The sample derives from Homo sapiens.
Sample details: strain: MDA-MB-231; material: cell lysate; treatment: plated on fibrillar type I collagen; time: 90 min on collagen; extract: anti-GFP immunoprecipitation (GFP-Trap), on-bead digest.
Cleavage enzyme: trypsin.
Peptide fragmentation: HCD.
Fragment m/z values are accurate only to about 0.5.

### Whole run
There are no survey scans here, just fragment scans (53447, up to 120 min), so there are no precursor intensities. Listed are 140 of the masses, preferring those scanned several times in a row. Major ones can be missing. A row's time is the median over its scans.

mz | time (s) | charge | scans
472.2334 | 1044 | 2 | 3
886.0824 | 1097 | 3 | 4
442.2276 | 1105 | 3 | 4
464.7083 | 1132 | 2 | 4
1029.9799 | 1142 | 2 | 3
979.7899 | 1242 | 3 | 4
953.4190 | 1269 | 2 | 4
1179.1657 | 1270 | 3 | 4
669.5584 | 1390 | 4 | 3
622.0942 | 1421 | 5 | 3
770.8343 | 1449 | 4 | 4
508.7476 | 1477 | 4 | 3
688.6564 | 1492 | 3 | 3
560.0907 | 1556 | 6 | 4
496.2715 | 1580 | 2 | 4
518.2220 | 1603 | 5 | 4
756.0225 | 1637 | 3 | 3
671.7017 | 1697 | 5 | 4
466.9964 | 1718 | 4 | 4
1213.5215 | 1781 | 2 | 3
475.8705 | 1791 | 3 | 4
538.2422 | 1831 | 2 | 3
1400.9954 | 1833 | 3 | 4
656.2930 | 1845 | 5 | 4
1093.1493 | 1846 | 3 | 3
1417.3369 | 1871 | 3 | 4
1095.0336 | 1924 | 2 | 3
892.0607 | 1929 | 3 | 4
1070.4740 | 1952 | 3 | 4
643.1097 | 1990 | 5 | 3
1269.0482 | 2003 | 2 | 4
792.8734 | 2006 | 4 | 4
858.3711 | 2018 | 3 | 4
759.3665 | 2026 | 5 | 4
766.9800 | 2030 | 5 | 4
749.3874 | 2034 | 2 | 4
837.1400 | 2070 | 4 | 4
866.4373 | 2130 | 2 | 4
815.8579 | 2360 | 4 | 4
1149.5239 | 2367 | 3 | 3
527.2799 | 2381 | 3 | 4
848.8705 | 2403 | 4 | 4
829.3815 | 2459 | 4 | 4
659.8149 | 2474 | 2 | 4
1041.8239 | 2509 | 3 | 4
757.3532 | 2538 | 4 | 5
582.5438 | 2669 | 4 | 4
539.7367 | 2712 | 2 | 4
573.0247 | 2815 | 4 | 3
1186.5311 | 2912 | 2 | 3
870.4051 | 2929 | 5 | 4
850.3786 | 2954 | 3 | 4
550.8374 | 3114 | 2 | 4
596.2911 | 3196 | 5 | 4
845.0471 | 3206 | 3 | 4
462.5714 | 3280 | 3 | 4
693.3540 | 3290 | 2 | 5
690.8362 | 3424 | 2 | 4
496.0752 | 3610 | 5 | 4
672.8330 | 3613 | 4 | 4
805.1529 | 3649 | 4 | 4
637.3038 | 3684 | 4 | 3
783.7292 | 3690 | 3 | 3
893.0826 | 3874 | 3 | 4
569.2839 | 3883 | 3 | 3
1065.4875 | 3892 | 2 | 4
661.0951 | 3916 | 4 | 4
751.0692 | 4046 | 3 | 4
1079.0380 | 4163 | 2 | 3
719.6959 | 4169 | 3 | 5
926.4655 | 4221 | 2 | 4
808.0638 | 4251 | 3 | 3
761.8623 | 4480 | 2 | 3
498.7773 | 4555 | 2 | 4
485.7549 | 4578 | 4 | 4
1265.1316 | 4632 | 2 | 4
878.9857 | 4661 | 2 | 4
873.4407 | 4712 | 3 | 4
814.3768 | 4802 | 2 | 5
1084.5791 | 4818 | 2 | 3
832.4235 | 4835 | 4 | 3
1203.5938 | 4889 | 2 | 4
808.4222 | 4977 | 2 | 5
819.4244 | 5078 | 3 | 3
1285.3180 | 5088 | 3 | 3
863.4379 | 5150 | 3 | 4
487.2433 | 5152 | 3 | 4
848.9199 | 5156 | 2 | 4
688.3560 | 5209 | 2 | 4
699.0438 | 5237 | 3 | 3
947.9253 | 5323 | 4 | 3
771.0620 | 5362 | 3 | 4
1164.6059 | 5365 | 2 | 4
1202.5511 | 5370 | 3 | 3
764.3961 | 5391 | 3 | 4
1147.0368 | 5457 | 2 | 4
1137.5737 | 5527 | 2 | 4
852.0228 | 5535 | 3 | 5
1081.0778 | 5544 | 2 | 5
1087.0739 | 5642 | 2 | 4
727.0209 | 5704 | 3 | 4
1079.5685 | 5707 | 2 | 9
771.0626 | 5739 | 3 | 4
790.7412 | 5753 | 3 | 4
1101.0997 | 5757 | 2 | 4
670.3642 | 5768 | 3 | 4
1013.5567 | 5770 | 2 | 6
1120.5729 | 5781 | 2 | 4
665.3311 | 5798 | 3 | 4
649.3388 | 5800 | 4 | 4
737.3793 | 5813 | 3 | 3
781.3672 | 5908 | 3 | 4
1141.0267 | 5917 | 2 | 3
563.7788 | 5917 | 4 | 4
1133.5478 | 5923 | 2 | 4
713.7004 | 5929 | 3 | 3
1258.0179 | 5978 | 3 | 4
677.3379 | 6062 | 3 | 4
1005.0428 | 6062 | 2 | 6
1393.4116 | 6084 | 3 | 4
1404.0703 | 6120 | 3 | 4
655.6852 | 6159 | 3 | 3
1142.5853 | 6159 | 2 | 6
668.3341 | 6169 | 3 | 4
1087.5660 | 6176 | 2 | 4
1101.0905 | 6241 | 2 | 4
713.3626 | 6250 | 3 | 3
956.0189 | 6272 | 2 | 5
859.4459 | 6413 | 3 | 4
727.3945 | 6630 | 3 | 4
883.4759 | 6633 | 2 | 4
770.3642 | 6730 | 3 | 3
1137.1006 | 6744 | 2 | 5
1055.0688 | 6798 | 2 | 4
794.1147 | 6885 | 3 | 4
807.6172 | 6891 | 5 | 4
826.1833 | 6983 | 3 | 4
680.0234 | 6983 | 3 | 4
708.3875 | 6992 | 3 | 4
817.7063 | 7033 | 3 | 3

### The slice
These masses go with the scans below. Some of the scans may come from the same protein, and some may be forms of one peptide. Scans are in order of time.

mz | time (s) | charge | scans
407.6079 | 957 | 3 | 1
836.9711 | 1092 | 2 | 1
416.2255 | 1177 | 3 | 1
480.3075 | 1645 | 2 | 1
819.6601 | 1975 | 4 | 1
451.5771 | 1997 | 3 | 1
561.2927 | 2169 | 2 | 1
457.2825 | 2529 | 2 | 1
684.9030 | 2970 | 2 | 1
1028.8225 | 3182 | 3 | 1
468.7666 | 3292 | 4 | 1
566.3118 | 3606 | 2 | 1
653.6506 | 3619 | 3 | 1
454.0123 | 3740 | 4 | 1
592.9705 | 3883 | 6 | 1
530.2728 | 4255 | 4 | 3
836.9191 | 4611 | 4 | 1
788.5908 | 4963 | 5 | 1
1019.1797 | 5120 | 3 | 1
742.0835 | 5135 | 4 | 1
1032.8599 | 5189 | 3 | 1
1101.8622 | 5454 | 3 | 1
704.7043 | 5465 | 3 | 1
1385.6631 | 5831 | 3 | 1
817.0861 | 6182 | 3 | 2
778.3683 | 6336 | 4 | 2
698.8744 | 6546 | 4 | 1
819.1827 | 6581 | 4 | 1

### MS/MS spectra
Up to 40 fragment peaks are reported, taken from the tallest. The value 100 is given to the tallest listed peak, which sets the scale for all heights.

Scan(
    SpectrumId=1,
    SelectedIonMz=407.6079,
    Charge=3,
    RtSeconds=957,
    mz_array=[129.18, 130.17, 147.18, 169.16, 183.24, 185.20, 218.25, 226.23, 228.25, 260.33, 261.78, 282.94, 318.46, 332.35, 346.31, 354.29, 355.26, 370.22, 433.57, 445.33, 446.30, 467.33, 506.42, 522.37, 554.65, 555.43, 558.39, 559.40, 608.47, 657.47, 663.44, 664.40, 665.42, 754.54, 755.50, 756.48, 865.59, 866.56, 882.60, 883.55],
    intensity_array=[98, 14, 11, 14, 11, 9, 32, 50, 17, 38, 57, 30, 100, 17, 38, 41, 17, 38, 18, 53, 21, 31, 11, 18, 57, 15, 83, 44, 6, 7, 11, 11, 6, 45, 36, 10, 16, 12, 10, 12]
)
Putative peptide: LPKQPVIVKAK
Match confidence: 99%
Alternative assignments: none close
From: Large ribosomal subunit protein uL15 (RPL27A, P46776)
Labelled peaks: y1 = 147.18 | y2 = 218.25 | y3 = 346.31 | y4 = 445.33 | y5 = 558.39 | y6 = 657.47 | y7 = 754.54 | y8 = 882.60 | y10(2+) = 554.65 | y10(3+) = 370.22 | b4 = 467.33 | b5(2+) = 282.94 | b6 = 663.44 | b6(2+) = 332.35 | y1-H2O = 129.18 | y8-NH3 = 865.59 | a2 = 183.24 | y4 M+1 = 446.30

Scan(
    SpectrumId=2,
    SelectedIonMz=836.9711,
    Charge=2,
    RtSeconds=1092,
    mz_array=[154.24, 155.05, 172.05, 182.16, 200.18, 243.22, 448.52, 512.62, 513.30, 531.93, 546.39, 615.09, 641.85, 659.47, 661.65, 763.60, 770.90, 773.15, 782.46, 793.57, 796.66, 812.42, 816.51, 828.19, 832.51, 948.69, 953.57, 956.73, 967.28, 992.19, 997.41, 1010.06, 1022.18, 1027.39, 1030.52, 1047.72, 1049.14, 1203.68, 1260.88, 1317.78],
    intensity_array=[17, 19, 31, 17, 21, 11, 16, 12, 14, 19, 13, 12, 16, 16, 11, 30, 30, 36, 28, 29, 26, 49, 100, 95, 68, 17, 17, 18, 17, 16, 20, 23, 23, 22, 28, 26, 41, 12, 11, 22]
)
Putative peptide: AGNLGGGVVTIERSKSK
Match confidence: 99%
Alternative assignments: none close
From: Large ribosomal subunit protein eL22 (RPL22, P35268)
Labelled peaks: y8 = 948.69 | y9 = 1047.72 | y11 = 1203.68 | y12 = 1260.88 | y13 = 1317.78 | y13(2+) = 659.47 | y15(2+) = 773.15 | b3 = 243.22 | y9-NH3 = 1030.52 | parent-H2O(2+) = 828.19

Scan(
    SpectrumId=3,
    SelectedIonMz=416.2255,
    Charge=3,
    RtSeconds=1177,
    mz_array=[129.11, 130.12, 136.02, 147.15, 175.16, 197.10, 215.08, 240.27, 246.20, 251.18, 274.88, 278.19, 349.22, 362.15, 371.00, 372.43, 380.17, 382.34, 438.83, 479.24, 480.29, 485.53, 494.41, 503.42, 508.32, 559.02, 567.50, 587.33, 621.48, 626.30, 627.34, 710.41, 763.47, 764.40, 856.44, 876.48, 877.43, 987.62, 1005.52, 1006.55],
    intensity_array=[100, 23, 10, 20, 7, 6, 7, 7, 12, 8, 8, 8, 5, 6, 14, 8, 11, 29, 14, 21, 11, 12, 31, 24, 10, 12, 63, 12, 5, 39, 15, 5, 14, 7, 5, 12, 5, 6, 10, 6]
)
Putative peptide: LKELHFSNMK
Match confidence: 99%
Alternative assignments: none close
From: Pleckstrin homology-like domain family A member 1 (PHLDA1, Q8WV24)
Labelled peaks: y1 = 147.15 | y2 = 278.19 | y3(2+) = 197.10 | y4 = 479.24 | y4(2+) = 240.27 | y5 = 626.30 | y6 = 763.47 | y6(2+) = 382.34 | y7 = 876.48 | y7(2+) = 438.83 | y8 = 1005.52 | y8(2+) = 503.42 | y9(2+) = 567.50 | b5 = 621.48 | b8(2+) = 485.53 | y1-H2O = 129.11 | y8-H2O(2+) = 494.41 | y5 M+1 = 627.34 | y6 M+1 = 764.40 | y7 M+1 = 877.43 | y8 M+1 = 1006.55

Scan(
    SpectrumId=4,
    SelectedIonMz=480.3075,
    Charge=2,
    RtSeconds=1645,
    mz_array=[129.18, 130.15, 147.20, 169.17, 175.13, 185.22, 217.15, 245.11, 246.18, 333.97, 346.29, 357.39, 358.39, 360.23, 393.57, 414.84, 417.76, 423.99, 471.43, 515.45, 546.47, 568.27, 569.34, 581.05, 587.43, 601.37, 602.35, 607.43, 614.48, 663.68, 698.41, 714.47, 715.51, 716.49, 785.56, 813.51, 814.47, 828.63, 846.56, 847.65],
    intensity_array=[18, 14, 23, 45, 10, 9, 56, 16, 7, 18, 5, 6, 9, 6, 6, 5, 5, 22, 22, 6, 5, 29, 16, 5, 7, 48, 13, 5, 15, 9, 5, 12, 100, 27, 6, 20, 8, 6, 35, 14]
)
Putative peptide: LMTVRIVK
Match confidence: 99%
Alternative assignments: none close
From: Small ribosomal subunit protein uS7 (RPS5, P46782)
Labelled peaks: y1 = 147.20 | y2 = 246.18 | y4 = 515.45 | y5 = 614.48 | y6 = 715.51 | y6(2+) = 358.39 | y7 = 846.56 | y7(2+) = 423.99 | b2 = 245.11 | b3 = 346.29 | b5 = 601.37 | b6 = 714.47 | b7 = 813.51 | y1-H2O = 129.18 | y6-NH3 = 698.41 | y7-H2O = 828.63 | y7-H2O(2+) = 414.84 | a2 = 217.15 | a7 = 785.56 | parent-H2O(2+) = 471.43 | b5 M+1 = 602.35 | y6 M+1 = 716.49 | b7 M+1 = 814.47 | y7 M+1 = 847.65

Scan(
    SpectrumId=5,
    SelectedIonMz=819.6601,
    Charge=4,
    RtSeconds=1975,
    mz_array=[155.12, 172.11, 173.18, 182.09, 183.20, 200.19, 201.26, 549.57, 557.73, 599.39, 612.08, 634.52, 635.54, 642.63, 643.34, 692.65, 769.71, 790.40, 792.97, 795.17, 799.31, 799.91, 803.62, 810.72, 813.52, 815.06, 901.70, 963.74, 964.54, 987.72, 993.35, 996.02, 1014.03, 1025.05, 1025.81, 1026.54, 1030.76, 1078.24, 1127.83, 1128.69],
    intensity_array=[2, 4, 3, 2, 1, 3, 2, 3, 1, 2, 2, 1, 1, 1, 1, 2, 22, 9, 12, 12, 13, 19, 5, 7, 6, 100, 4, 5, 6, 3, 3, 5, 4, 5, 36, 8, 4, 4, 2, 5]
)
Putative peptide: unassigned

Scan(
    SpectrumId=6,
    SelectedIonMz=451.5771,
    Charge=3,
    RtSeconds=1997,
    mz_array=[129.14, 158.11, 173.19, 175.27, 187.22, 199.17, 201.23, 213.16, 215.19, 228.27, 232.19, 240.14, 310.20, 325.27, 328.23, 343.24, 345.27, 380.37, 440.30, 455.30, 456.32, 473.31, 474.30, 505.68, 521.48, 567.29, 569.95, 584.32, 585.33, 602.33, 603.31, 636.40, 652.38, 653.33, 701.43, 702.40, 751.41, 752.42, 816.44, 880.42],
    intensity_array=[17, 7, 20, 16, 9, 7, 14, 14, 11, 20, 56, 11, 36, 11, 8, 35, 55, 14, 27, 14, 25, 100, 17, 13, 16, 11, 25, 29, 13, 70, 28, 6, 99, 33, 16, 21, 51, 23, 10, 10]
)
Putative peptide: WREKHAAEVAR
Match confidence: 95%
Alternative assignments: none close
From: Nestin (NES, P48681)
Labelled peaks: y1 = 175.27 | y3 = 345.27 | y3(2+) = 173.19 | y9(2+) = 505.68 | y10(2+) = 584.32 | b2 = 343.24 | b7(2+) = 440.30 | y1-NH3 = 158.11 | y3-NH3 = 328.23 | y4-H2O = 456.32 | b2-H2O = 325.27 | b3-NH3 = 455.30

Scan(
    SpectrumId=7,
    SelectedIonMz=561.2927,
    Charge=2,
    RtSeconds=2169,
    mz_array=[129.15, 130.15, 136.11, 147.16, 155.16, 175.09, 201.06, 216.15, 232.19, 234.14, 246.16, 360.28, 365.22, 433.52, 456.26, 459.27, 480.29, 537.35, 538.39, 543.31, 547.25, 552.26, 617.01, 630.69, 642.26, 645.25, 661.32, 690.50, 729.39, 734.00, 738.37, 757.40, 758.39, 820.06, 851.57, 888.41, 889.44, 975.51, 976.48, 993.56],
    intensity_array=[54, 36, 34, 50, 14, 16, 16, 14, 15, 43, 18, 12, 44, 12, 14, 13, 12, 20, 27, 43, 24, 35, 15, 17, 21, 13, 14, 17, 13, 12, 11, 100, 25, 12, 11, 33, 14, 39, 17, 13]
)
Putative peptide: SIRVWDMSK
Match confidence: 99%
Alternative assignments: none close
From: Coatomer subunit alpha (COPA, P53621)
Labelled peaks: y1 = 147.16 | y2 = 234.14 | y3 = 365.22 | y4 = 480.29 | b2 = 201.06 | b4 = 456.26 | b5 = 642.26 | b6 = 757.40 | b7 = 888.41 | b8 = 975.51 | y1-H2O = 129.15 | y2-H2O = 216.15 | a6 = 729.39 | parent-H2O(2+) = 552.26 | b6 M+1 = 758.39 | b7 M+1 = 889.44 | b8 M+1 = 976.48

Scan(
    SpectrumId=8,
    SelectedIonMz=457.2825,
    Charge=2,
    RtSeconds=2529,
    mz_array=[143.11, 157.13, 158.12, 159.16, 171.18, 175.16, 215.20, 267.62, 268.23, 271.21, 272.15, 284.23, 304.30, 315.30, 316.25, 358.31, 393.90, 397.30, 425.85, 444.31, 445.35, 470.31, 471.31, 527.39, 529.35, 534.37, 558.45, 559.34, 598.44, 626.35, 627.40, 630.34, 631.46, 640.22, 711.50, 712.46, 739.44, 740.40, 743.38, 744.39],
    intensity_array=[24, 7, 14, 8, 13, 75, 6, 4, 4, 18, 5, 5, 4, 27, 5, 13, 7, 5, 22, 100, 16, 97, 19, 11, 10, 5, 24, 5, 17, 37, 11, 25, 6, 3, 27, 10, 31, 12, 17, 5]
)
Putative peptide: VAIADRLR
Match confidence: 99%
Alternative assignments: none close
From: KIF-binding protein (KIFBP, Q96EK5)
Labelled peaks: y1 = 175.16 | y3 = 444.31 | y5 = 630.34 | y6 = 743.38 | b2 = 171.18 | b3 = 284.23 | b5 = 470.31 | b6 = 626.35 | b7 = 739.44 | y1-H2O = 157.13 | y1-NH3 = 158.12 | a2 = 143.11 | a7 = 711.50 | y2-NH3 or y4-H2O(2+) = 271.21 | y3 M+1 = 445.35 | b5 M+1 = 471.31 | b6 M+1 = 627.40 | y5 M+1 = 631.46 | b7 M+1 = 740.40 | y6 M+1 = 744.39

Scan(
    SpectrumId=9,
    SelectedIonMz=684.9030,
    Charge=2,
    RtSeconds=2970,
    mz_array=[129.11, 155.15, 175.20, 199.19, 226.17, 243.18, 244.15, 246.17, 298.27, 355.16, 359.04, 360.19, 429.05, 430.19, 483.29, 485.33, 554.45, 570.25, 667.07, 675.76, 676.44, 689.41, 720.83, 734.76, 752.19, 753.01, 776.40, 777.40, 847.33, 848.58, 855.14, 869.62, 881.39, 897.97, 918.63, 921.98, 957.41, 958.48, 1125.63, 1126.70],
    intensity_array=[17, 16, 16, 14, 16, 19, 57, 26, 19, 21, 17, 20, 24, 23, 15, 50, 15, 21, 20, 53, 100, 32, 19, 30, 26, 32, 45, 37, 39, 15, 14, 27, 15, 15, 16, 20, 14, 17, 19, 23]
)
Putative peptide: QNTGVWLVKVPK
Match confidence: 90%
Alternative assignments: none close
From: General transcription factor IIF subunit 2 (GTF2F2, P13984)
Labelled peaks: y2 = 244.15 | y5 = 570.25 | y7 = 869.62 | y10 = 1126.70 | b2 = 243.18 | b10 = 1125.63 | y1-H2O = 129.11 | b5-NH3 = 483.29 | b8-NH3 = 881.39 | y2-H2O or b2-NH3 = 226.17 | parent-H2O(2+) = 675.76

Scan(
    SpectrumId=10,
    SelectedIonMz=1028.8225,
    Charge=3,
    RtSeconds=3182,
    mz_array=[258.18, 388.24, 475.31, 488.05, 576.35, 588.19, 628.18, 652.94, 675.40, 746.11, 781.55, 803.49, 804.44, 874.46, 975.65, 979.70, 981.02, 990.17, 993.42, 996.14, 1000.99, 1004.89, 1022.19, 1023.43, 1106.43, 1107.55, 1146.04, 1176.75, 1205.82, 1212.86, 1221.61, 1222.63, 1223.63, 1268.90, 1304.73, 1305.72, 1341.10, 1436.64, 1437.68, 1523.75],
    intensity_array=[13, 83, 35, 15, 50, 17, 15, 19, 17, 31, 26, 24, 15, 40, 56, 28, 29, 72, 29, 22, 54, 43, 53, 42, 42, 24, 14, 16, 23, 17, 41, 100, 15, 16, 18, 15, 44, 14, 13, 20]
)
Putative peptide: LGSFGSITRQQEGEASSQDMTAQVTSPSGK
Match confidence: 99%
Alternative assignments: none close
From: Filamin-C (FLNC, Q14315)
Labelled peaks: y4 = 388.24 | y5 = 475.31 | y6 = 576.35 | y7 = 675.40 | y8 = 803.49 | y9 = 874.46 | y10 = 975.65 | y12 = 1221.61 | y14 = 1436.64 | y15 = 1523.75 | y24(2+) = 1268.90 | y26(2+) = 1341.10 | b3 = 258.18 | b12 = 1304.73 | b12(2+) = 652.94 | b14(2+) = 746.11 | b15(2+) = 781.55 | b19(2+) = 990.17 | b23(2+) = 1205.82 | b19-H2O(2+) = 981.02 | b21(2+) or y11 = 1106.43 | y8 M+1 = 804.44 | y14 M+1 = 1437.68

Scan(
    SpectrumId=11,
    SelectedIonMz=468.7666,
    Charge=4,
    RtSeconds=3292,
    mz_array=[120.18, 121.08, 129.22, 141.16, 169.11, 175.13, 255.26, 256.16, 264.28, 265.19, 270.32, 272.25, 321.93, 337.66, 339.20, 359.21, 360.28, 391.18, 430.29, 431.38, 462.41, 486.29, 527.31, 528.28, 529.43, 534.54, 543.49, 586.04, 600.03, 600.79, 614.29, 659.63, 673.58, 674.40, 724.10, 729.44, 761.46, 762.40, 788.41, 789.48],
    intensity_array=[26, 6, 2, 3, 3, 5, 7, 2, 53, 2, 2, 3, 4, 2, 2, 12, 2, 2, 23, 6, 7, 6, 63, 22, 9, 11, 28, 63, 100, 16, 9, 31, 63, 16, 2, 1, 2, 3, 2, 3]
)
Putative peptide: RGVLTSDRLSLFPASPR
Match confidence: 99%
Alternative assignments: none close
From: Pleckstrin homology-like domain family A member 2 (PHLDA2, Q53GA4)
Labelled peaks: y1 = 175.13 | y2 = 272.25 | y3 = 359.21 | y4 = 430.29 | y6 = 674.40 | y13(2+) = 724.10 | b6 = 614.29 | b7 = 729.44 | b10(2+) = 543.49 | b11(2+) = 600.03 | a1 = 129.22 | b5(2+) or y5(2+) = 264.28 | y5 or b5 = 527.31 | b10-H2O(2+) or b15(3+) = 534.54 | b12(2+) or y12(2+) = 673.58 | imm(F) = 120.18 | y3 M+1 = 360.28 | y4 M+1 = 431.38

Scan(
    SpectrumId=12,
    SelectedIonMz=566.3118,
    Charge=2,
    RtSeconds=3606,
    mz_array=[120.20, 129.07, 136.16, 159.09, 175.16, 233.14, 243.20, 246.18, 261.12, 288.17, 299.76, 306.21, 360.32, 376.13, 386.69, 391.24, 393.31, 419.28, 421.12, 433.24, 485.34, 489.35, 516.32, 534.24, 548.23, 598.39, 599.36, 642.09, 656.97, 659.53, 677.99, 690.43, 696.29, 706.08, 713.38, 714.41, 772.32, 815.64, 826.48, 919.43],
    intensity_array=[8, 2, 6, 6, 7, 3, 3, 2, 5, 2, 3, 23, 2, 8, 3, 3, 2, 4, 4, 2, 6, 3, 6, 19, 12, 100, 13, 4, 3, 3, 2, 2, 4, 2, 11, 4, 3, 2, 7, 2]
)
Putative peptide: LENKLIDMR
Match confidence: 98%
Alternative assignments: none close
From: Kinesin-like protein KIF13A (KIF13A, Q9H1H9)
Labelled peaks: y1 = 175.16 | y2 = 306.21 | y3 = 421.12 | y4 = 534.24 | b2 = 243.20 | b4 = 485.34 | b5 = 598.39 | b7 = 826.48 | y2-H2O = 288.17 | y4-H2O = 516.32 | b5 M+1 = 599.36

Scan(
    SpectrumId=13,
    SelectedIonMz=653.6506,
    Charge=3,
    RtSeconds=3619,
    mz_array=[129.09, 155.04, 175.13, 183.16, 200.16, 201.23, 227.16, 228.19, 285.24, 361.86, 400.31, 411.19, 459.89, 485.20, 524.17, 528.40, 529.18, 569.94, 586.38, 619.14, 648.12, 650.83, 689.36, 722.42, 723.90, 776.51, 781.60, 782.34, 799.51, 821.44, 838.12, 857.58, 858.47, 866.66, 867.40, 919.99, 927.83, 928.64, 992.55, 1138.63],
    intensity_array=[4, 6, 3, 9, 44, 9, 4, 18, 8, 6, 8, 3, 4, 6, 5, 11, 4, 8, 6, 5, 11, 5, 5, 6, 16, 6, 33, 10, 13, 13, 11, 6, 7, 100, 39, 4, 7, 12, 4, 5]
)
Putative peptide: NLGIDFEDIRHMQNEK
Match confidence: 90%
Alternative assignments: none close
From: Aryl hydrocarbon receptor (AHR, P35869)
Labelled peaks: y8(2+) = 528.40 | y11(2+) = 723.90 | y12(2+) = 781.60 | y13(2+) = 838.12 | y14(2+) = 866.66 | b2 = 228.19 | b3 = 285.24 | y1-H2O = 129.09 | y14-H2O(2+) = 857.58 | b13-H2O(2+) = 776.51 | a2 = 200.16 | a5 = 485.20

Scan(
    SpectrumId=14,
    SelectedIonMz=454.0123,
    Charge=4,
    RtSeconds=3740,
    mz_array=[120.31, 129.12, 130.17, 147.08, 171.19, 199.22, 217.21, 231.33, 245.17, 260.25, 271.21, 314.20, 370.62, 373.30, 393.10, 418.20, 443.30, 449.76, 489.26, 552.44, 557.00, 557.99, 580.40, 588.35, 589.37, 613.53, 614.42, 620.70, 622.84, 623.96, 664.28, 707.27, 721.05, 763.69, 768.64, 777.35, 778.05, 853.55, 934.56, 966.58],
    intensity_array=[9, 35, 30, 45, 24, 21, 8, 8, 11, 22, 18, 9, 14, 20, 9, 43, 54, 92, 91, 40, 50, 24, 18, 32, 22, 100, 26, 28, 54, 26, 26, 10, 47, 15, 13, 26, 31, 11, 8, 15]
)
Putative peptide: NRFAVLDRMHSLLIK
Match confidence: 99%
Alternative assignments: none close
From: Coatomer subunit alpha (COPA, P53621)
Labelled peaks: y1 = 147.08 | y2 = 260.25 | y3 = 373.30 | y9(2+) = 557.00 | y10(2+) = 613.53 | b2 = 271.21 | b3 = 418.20 | b4 = 489.26 | b4(2+) = 245.17 | b5 = 588.35 | b9(2+) = 552.44 | b10(2+) = 620.70 | b11(2+) = 664.28 | b11(3+) = 443.30 | b12(2+) = 721.05 | b13(2+) = 777.35 | y1-H2O = 129.12 | b13-H2O(2+) = 768.64 | parent-H2O(4+) = 449.76

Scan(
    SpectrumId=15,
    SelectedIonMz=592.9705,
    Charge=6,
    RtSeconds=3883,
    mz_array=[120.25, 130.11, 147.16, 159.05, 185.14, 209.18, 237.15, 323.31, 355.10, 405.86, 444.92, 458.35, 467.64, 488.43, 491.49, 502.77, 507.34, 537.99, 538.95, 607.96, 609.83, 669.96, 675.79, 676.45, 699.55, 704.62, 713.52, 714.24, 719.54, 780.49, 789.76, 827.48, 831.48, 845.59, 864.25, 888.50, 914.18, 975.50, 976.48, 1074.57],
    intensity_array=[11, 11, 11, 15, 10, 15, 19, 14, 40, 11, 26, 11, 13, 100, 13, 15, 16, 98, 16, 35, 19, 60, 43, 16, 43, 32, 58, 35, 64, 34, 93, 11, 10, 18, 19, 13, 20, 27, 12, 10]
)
Putative peptide: HVLEGHDRGVNWAAFHPTMPLIVSGADDRQVK
Match confidence: 90%
Alternative assignments: none close
From: Coatomer subunit alpha (COPA, P53621)
Labelled peaks: y1 = 147.16 | y5(2+) = 323.31 | y7 = 831.48 | y8 = 888.50 | y8(2+) = 444.92 | y9 = 975.50 | y9(2+) = 488.43 | y10 = 1074.57 | y10(2+) = 537.99 | y13(2+) = 699.55 | y16(2+) = 864.25 | y21(3+) = 780.49 | b2 = 237.15 | b11(2+) = 607.96 | b15(2+) = 845.59 | b16(2+) = 914.18 | b16(3+) = 609.83 | b18(3+) = 675.79 | b19(3+) = 719.54 | b21(3+) = 789.76 | b22(3+) = 827.48 | y1-NH3 = 130.11 | a2 = 209.18 | imm(F) = 120.25 | imm(W) = 159.05 | y9 M+1 = 976.48

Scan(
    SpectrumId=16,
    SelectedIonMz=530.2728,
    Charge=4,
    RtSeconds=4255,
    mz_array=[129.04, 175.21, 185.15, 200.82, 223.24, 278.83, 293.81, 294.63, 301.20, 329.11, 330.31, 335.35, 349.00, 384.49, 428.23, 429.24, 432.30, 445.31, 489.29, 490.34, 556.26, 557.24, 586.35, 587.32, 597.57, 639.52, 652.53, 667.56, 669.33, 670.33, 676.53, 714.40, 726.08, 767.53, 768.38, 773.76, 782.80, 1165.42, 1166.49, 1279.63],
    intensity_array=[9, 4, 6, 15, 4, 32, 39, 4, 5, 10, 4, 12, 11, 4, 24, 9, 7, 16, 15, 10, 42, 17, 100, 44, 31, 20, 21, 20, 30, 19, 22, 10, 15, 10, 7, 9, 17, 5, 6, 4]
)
Putative peptide: AGKLDAFIYDAAVLNYM[+15.9949]AR
Match confidence: 90%
Alternative assignments: none close
From: Glutamate receptor ionotropic, NMDA 2D (GRIN2D, O15399)
Labelled peaks: y1 = 175.21 | y4 = 556.26 | b2 = 129.04 | b11 = 1165.42 | b6(2+) or y4(2+) = 278.83 | y4 M+1 = 557.24

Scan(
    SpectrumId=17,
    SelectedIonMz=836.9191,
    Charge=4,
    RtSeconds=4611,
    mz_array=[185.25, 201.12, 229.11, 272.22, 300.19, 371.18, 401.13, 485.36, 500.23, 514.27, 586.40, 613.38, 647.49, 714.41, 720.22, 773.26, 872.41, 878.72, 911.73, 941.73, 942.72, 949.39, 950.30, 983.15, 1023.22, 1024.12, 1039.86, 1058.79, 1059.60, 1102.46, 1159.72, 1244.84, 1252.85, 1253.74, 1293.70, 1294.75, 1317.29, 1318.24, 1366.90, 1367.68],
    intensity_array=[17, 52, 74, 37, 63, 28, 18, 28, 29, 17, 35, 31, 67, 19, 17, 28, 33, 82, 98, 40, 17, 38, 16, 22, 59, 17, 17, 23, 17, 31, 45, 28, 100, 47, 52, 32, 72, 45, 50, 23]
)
Putative peptide: VEAAEIVEGEDSAYSVRFVPQEMGPHTVAVK
Match confidence: 90%
Alternative assignments: none close
From: Filamin-C (FLNC, Q14315)
Labelled peaks: y12 = 1293.70 | y12(2+) = 647.49 | y17(2+) = 941.73 | y18(2+) = 1023.22 | y19(2+) = 1058.79 | y20(2+) = 1102.46 | y21(2+) = 1159.72 | y23(2+) = 1252.85 | y24(2+) = 1317.29 | y24(3+) = 878.72 | y25(2+) = 1366.90 | y25(3+) = 911.73 | y26(3+) = 949.39 | y29(3+) = 1039.86 | b2 = 229.11 | b3 = 300.19 | b4 = 371.18 | b5 = 500.23 | b6 = 613.38 | b10(2+) = 514.27 | a2 = 201.12 | a3 = 272.22 | y12 M+1 = 1294.75

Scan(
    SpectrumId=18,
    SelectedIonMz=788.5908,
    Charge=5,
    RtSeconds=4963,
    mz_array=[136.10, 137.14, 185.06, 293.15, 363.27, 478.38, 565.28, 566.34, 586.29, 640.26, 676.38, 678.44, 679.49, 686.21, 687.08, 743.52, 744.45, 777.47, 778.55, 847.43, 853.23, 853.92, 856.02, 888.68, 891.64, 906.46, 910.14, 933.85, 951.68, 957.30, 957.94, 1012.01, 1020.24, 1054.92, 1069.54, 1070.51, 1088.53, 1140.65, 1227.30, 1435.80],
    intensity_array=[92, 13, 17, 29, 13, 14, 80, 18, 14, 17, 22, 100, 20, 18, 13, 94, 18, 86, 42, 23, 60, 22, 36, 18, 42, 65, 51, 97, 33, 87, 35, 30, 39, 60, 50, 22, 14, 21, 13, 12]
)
Putative peptide: LALQLHPDRNPDDPQAQEKFQDLGAAYEVLSDSEK selected as M+1
Match confidence: 95%
Alternative assignments: none close
From: DnaJ homolog subfamily B member 11 (DNAJB11, Q9UBS4)
Labelled peaks: y3 = 363.27 | y4 = 478.38 | y5 = 565.28 | y6 = 678.44 | y7 = 777.47 | y8 = 906.46 | y9 = 1069.54 | y22(2+) = 1227.30 | y29(3+) = 1088.53 | b2 = 185.06 | b6 = 676.38 | b12(2+) = 686.21 | b15(2+) = 856.02 | b16(2+) = 891.64 | b18(2+) = 1020.24 | b22(3+) = 853.23 | b24(3+) = 910.14 | b25(3+) = 933.85 | b26(3+) = 957.30 | b28(3+) = 1054.92 | b13(2+) or y20(3+) = 743.52 | y10 or b10-H2O = 1140.65 | imm(Y) = 136.10 | y5 M+1 = 566.34 | y6 M+1 = 679.49 | y7 M+1 = 778.55 | y9 M+1 = 1070.51

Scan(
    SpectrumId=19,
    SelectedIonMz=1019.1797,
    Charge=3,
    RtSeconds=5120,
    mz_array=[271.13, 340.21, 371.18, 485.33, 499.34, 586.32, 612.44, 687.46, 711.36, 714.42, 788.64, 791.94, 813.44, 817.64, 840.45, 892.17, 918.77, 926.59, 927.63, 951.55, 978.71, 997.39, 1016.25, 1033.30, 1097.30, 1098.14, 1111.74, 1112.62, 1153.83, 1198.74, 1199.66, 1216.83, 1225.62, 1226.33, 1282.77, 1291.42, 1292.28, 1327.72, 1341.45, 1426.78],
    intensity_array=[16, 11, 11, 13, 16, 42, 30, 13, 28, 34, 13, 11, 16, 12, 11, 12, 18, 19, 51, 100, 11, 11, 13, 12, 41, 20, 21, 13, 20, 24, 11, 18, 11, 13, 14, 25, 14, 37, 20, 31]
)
Putative peptide: GDSVSKLPKGPSENGELSAPLELGSMVNGVS
Match confidence: 90%
Alternative assignments: none close
From: RNA-binding protein FXR2 (FXR2, P51116)
Labelled peaks: b7 = 687.46 | b16(2+) = 791.94 | b18(2+) = 892.17 | b19(2+) = 927.63 | b22(2+) = 1097.30 | b23(2+) = 1153.83 | b24(3+) = 788.64 | b25(2+) = 1225.62 | b25(3+) = 817.64 | b26(2+) = 1291.42 | b25-H2O(2+) = 1216.83 | b10(2+) or b15(3+) = 485.33 | b10-H2O or b29(3+) = 951.55

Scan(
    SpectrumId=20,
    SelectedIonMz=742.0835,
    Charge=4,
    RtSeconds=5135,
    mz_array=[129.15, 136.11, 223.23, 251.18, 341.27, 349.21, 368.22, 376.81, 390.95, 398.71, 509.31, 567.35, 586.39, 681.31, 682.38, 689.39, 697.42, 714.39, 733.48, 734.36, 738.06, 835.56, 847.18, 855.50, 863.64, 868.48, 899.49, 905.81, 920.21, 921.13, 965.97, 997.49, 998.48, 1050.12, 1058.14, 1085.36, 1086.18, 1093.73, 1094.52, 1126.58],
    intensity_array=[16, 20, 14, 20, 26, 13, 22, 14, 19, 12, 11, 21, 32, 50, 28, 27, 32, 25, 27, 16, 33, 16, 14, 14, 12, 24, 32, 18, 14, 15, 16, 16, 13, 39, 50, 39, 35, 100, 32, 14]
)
Putative peptide: HIMGQNVADYMRYLM[+15.9949]EEDEDAYKK
Match confidence: 40%
Alternative assignments: HIMGQNVADYM[+15.9949]RYLMEEDEDAYKK (30%); HIM[+15.9949]GQNVADYMRYLMEEDEDAYKK (30%)
Too few site-determining ions to place the modification firmly.
From: Large ribosomal subunit protein uL18 (RPL5, P46777)
Labelled peaks, assuming the first: y4 = 509.31 | y7 = 868.48 | y8 = 997.49 | y9 = 1126.58 | y16(2+) = 1058.14 | y17(2+) = 1093.73 | y22(3+) = 905.81 | b2 = 251.18 | b5 = 567.35 | b6 = 681.31 | b6(2+) = 341.27 | b7(2+) = 390.95 | b14(2+) = 847.18 | y1-H2O = 129.15 | a2 = 223.23 | imm(Y) = 136.11 | b6 M+1 = 682.38

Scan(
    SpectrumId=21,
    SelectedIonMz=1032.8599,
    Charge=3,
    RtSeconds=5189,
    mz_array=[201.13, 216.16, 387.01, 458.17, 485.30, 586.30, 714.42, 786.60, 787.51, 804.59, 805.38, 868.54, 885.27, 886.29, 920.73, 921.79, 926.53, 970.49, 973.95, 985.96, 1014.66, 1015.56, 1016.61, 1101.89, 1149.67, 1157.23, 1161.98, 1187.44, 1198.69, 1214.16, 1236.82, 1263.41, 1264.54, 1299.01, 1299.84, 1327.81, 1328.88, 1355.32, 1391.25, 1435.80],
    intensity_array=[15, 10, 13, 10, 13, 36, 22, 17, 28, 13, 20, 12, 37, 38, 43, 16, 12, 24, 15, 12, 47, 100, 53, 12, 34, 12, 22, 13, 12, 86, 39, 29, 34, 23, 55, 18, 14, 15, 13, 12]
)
Putative peptide: LSDALAVEDDQVAPVPLN[+0.9840]VVETSSSVRER
Match confidence: 40%
Alternative assignments: none close
From: Kinectin (KTN1, Q86UP2), if the peptide is right
Labelled peaks: y10 = 1149.67 | y14(2+) = 787.51 | y16(2+) = 885.27 | y18(2+) = 970.49 | y22(2+) = 1214.16 | y26(2+) = 1391.25 | b2 = 201.13 | b13 = 1327.81 | b13 M+1 = 1328.88

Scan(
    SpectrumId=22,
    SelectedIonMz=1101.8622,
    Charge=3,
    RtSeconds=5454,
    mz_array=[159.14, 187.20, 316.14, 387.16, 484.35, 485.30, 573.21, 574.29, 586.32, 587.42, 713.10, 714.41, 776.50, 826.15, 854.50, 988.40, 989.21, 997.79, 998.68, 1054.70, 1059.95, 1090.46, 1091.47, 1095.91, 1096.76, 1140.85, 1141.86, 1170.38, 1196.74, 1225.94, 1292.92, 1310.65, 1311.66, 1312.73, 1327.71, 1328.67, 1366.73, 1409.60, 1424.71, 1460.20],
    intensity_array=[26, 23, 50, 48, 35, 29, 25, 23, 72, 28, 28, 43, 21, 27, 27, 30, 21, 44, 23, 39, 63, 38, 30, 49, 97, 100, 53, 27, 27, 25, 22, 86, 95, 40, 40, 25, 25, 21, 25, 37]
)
Putative peptide: DAEAWFNEKSKELTTEIDNNIEQISSYK selected as M+1
Match confidence: 50%
Alternative assignments: DAEAWFNEKSKELTTEIDNN[+0.9840]IEQISSYK (15%); DAEAWFNEKSKELTTEIDN[+0.9840]NIEQISSYK (15%)
From: Keratin, type I cytoskeletal 10 (KRT10, P13645) (or a close relative), a common contaminant
Labelled peaks, assuming the first: y4 = 484.35 | y7 = 854.50 | y11 = 1310.65 | y20(2+) = 1170.38 | b2 = 187.20 | b3 = 316.14 | b4 = 387.16 | b5 = 573.21 | b18(2+) = 1054.70 | parent-H2O(3+) = 1095.91 | imm(W) = 159.14

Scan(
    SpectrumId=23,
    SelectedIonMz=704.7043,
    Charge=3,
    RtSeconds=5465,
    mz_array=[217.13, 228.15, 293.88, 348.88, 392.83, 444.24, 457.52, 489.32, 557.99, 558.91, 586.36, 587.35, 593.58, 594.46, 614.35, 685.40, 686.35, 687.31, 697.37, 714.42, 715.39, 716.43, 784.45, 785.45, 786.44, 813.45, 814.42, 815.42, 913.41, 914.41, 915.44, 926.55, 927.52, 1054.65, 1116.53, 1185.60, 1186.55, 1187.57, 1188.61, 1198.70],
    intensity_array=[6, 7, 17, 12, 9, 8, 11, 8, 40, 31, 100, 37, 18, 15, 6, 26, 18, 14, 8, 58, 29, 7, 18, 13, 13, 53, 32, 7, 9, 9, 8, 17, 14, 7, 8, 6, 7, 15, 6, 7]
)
Putative peptide: VGPSAMRLEDEAAAQALIGGR
Match confidence: 60%
Alternative assignments: none close
From: Protein disulfide-isomerase A2 (PDIA2, Q13087), if the peptide is right
Labelled peaks: y6 = 586.36 | y6(2+) = 293.88 | y7 = 714.42 | b11 = 1185.60 | b11(2+) = 593.58 | y7-NH3 = 697.37 | a8 = 784.45 | a9 = 913.41 | y6 M+1 = 587.35 | y7 M+1 = 715.39

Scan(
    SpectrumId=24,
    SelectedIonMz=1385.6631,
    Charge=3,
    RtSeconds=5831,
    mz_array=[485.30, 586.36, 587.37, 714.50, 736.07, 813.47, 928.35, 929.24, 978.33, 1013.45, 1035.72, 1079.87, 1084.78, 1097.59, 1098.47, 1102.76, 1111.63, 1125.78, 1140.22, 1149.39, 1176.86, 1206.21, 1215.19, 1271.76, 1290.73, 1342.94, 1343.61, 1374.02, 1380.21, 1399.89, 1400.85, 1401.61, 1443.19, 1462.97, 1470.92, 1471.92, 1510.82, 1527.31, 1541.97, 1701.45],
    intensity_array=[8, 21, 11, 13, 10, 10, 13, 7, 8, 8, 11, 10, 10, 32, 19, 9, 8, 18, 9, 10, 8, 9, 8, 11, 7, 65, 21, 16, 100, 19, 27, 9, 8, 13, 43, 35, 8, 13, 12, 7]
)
Putative peptide: NHEEEMKDLRNVSTGDVNVEMNAAPGVDLTQLLNNMR selected as M+1
Match confidence: 40%
Alternative assignments: NHEEEMKDLRNVSTGDVN[+0.9840]VEMNAAPGVDLTQLLNNMR (25%); NHEEEMKDLRN[+0.9840]VSTGDVNVEMNAAPGVDLTQLLNNMR (10%)
From: Keratin, type I cytoskeletal 10 (KRT10, P13645) (or a close relative), a common contaminant, if the peptide is right
Labelled peaks, assuming the first: y9 = 1102.76 | y12 = 1374.02 | y13 = 1470.92 | y13(2+) = 736.07 | y14 = 1541.97 | b8 = 1013.45 | b17(2+) = 978.33 | b20(2+) = 1149.39 | b22(2+) = 1271.76 | b24(2+) = 1342.94 | b20-H2O(2+) = 1140.22 | b19(2+) or y9-H2O = 1084.78 | y13 M+1 = 1471.92

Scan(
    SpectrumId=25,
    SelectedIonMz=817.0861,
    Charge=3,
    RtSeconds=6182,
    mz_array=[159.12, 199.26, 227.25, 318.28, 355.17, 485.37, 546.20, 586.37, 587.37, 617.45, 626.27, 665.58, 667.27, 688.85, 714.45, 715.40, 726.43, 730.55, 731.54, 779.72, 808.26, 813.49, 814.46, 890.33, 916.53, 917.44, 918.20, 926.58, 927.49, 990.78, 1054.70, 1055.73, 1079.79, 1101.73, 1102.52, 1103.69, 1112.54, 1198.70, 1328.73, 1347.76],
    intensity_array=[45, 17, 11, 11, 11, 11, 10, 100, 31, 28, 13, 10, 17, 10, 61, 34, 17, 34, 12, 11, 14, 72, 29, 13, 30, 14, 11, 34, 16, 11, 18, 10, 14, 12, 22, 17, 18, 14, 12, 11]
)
Putative peptide: ILEFKDVTGNTEWWLAEVNGK
Match confidence: 90%
Alternative assignments: none close
From: Dynamin-binding protein (DNMBP, Q6XZF7)
Labelled peaks: y3 = 318.28 | y5 = 546.20 | y6 = 617.45 | y7 = 730.55 | y8 = 916.53 | y9 = 1102.52 | y11(2+) = 667.27 | y20(3+) = 779.72 | b2 = 227.25 | b12 = 1347.76 | b4-H2O = 485.37 | b12-H2O(2+) = 665.58 | a2 = 199.26 | imm(W) = 159.12 | y7 M+1 = 731.54 | y8 M+1 = 917.44 | y9 M+1 = 1103.69

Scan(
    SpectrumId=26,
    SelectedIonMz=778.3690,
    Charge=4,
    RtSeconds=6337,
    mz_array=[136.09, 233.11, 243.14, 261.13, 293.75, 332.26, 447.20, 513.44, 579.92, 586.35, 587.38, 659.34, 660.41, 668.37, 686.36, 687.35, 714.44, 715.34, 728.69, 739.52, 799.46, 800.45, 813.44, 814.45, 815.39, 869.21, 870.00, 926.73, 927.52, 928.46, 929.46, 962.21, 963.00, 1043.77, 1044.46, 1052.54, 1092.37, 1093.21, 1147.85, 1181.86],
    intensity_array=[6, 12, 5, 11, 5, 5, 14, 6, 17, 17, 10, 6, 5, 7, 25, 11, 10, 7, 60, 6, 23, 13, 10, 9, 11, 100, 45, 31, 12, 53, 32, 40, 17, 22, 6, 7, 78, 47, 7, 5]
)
Putative peptide: DVRDTVLEPYADPYYDYEIERFWR
Match confidence: 90%
Alternative assignments: none close
From: Zinc finger CCCH domain-containing protein 18 (ZC3H18, Q86VM9)
Labelled peaks: y12(2+) = 869.21 | y12(3+) = 579.92 | y13(2+) = 926.73 | y14(2+) = 962.21 | y15(2+) = 1043.77 | y16(2+) = 1092.37 | y16(3+) = 728.69 | b6 = 686.36 | b7 = 799.46 | b8 = 928.46 | b9(2+) = 513.44 | b6-H2O = 668.37 | imm(Y) = 136.09 | b6 M+1 = 687.35 | b7 M+1 = 800.45 | b8 M+1 = 929.46

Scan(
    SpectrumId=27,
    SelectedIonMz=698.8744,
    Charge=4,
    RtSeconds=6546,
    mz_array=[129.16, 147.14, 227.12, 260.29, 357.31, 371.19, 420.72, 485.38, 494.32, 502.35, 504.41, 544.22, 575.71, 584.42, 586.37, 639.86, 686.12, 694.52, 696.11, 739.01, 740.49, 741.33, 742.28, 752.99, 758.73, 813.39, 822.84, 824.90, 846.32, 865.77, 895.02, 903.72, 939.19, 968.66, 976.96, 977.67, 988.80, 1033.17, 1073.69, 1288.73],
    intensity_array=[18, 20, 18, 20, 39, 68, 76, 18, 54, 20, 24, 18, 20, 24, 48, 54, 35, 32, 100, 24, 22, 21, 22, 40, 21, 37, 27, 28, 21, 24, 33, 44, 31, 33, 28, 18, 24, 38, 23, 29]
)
Putative peptide: GERNFHVFYQLLSGASEELLNKLK
Match confidence: 99%
Alternative assignments: none close
From: Unconventional myosin-Ib (MYO1B, O43795)
Labelled peaks: y1 = 147.14 | y2 = 260.29 | y4 = 502.35 | y9 = 1073.69 | y12 = 1288.73 | y16(2+) = 903.72 | y17(2+) = 976.96 | b6(2+) = 371.19 | b7(2+) = 420.72 | b8(2+) = 494.32 | b9(2+) = 575.71 | b10(2+) = 639.86 | b12(2+) = 752.99 | b14(2+) = 824.90 | b17(2+) = 968.66 | b18(2+) = 1033.17 | y1-H2O = 129.16 | b5-H2O = 586.37 | y4-NH3 or b8-H2O(2+) = 485.38 | parent-H2O(4+) = 694.52

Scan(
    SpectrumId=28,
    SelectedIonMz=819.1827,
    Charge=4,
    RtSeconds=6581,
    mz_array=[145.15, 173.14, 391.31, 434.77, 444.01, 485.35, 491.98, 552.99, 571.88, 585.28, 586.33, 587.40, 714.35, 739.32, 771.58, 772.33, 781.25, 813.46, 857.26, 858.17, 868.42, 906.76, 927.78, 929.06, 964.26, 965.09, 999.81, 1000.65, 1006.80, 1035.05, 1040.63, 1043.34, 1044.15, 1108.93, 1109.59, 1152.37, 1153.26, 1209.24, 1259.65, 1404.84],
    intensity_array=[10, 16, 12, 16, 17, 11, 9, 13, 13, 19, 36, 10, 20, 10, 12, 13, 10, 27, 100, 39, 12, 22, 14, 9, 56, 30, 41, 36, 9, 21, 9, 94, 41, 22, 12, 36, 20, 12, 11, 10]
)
Putative peptide: ATPLSSTVTLSMSADVPLVVEYKIADMGHLK
Match confidence: 90%
Alternative assignments: none close
From: Proliferating cell nuclear antigen (PCNA, P12004)
Labelled peaks: y5 = 585.28 | y7 = 771.58 | y15(2+) = 857.26 | y15(3+) = 571.88 | y17(2+) = 964.26 | y18(2+) = 999.81 | y19(2+) = 1043.34 | y20(2+) = 1108.93 | y21(2+) = 1152.37 | b2 = 173.14 | b16(2+) = 781.25 | b8-H2O = 739.32 | b11-H2O = 1040.63 | b16-H2O(2+) = 772.33 | a2 = 145.15 | y16(2+) or y25(3+) = 906.76 | y23(2+) or b13-NH3 = 1259.65

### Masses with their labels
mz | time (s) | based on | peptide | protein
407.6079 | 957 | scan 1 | LPKQPVIVKAK | RPL27A
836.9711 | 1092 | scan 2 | AGNLGGGVVTIERSKSK | RPL22
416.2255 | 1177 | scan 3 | LKELHFSNMK | PHLDA1
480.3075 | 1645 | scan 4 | LMTVRIVK | RPS5
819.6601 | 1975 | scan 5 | unknown | -
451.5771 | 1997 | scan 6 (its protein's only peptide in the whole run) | WREKHAAEVAR | NES (rests on one peptide)
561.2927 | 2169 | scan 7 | SIRVWDMSK | COPA
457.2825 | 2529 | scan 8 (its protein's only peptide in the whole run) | VAIADRLR | KIFBP (rests on one peptide)
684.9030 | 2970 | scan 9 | QNTGVWLVKVPK | GTF2F2
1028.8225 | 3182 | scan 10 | LGSFGSITRQQEGEASSQDMTAQVTSPSGK | FLNC
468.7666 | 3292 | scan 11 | RGVLTSDRLSLFPASPR | PHLDA2
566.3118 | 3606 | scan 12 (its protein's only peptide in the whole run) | LENKLIDMR | KIF13A (rests on one peptide)
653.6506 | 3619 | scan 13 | NLGIDFEDIRHMQNEK | AHR
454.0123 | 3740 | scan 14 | NRFAVLDRMHSLLIK | COPA
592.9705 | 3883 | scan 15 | HVLEGHDRGVNWAAFHPTMPLIVSGADDRQVK | COPA
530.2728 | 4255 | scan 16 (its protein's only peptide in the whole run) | AGKLDAFIYDAAVLNYM[+15.9949]AR | GRIN2D (rests on one peptide)
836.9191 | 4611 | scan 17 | VEAAEIVEGEDSAYSVRFVPQEMGPHTVAVK | FLNC
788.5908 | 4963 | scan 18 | LALQLHPDRNPDDPQAQEKFQDLGAAYEVLSDSEK selected as M+1 | DNAJB11
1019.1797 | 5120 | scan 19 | GDSVSKLPKGPSENGELSAPLELGSMVNGVS | FXR2
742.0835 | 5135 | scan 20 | HIMGQNVADYMRYLM[+15.9949]EEDEDAYKK (site uncertain) | RPL5
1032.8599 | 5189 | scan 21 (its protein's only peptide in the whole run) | LSDALAVEDDQVAPVPLN[+0.9840]VVETSSSVRER (only a guess) | KTN1, if the peptide is right (rests on one peptide)
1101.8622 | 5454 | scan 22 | DAEAWFNEKSKELTTEIDNNIEQISSYK selected as M+1 (modification uncertain) | KRT10 (or a close relative), a contaminant
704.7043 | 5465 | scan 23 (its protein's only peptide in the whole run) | VGPSAMRLEDEAAAQALIGGR (uncertain) | PDIA2, if the peptide is right (rests on one peptide)
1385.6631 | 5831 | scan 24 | NHEEEMKDLRNVSTGDVNVEMNAAPGVDLTQLLNNMR selected as M+1 (only a guess) | KRT10 (or a close relative), a contaminant, if the peptide is right
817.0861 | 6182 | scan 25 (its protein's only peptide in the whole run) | ILEFKDVTGNTEWWLAEVNGK | DNMBP (rests on one peptide)
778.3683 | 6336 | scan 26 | DVRDTVLEPYADPYYDYEIERFWR | ZC3H18
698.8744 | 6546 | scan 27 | GERNFHVFYQLLSGASEELLNKLK | MYO1B
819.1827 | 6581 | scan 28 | ATPLSSTVTLSMSADVPLVVEYKIADMGHLK | PCNA

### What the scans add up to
- Scans 7, 14 and 15: 3 peptides of Coatomer subunit alpha (COPA, P53621). These scans cover residues 199-230, 272-280 and 424-438 of its 1224 residues.
- Scans 10 and 17: 2 peptides of Filamin-C (FLNC, Q14315). These scans cover residues 2231-2291 of its 2725 residues.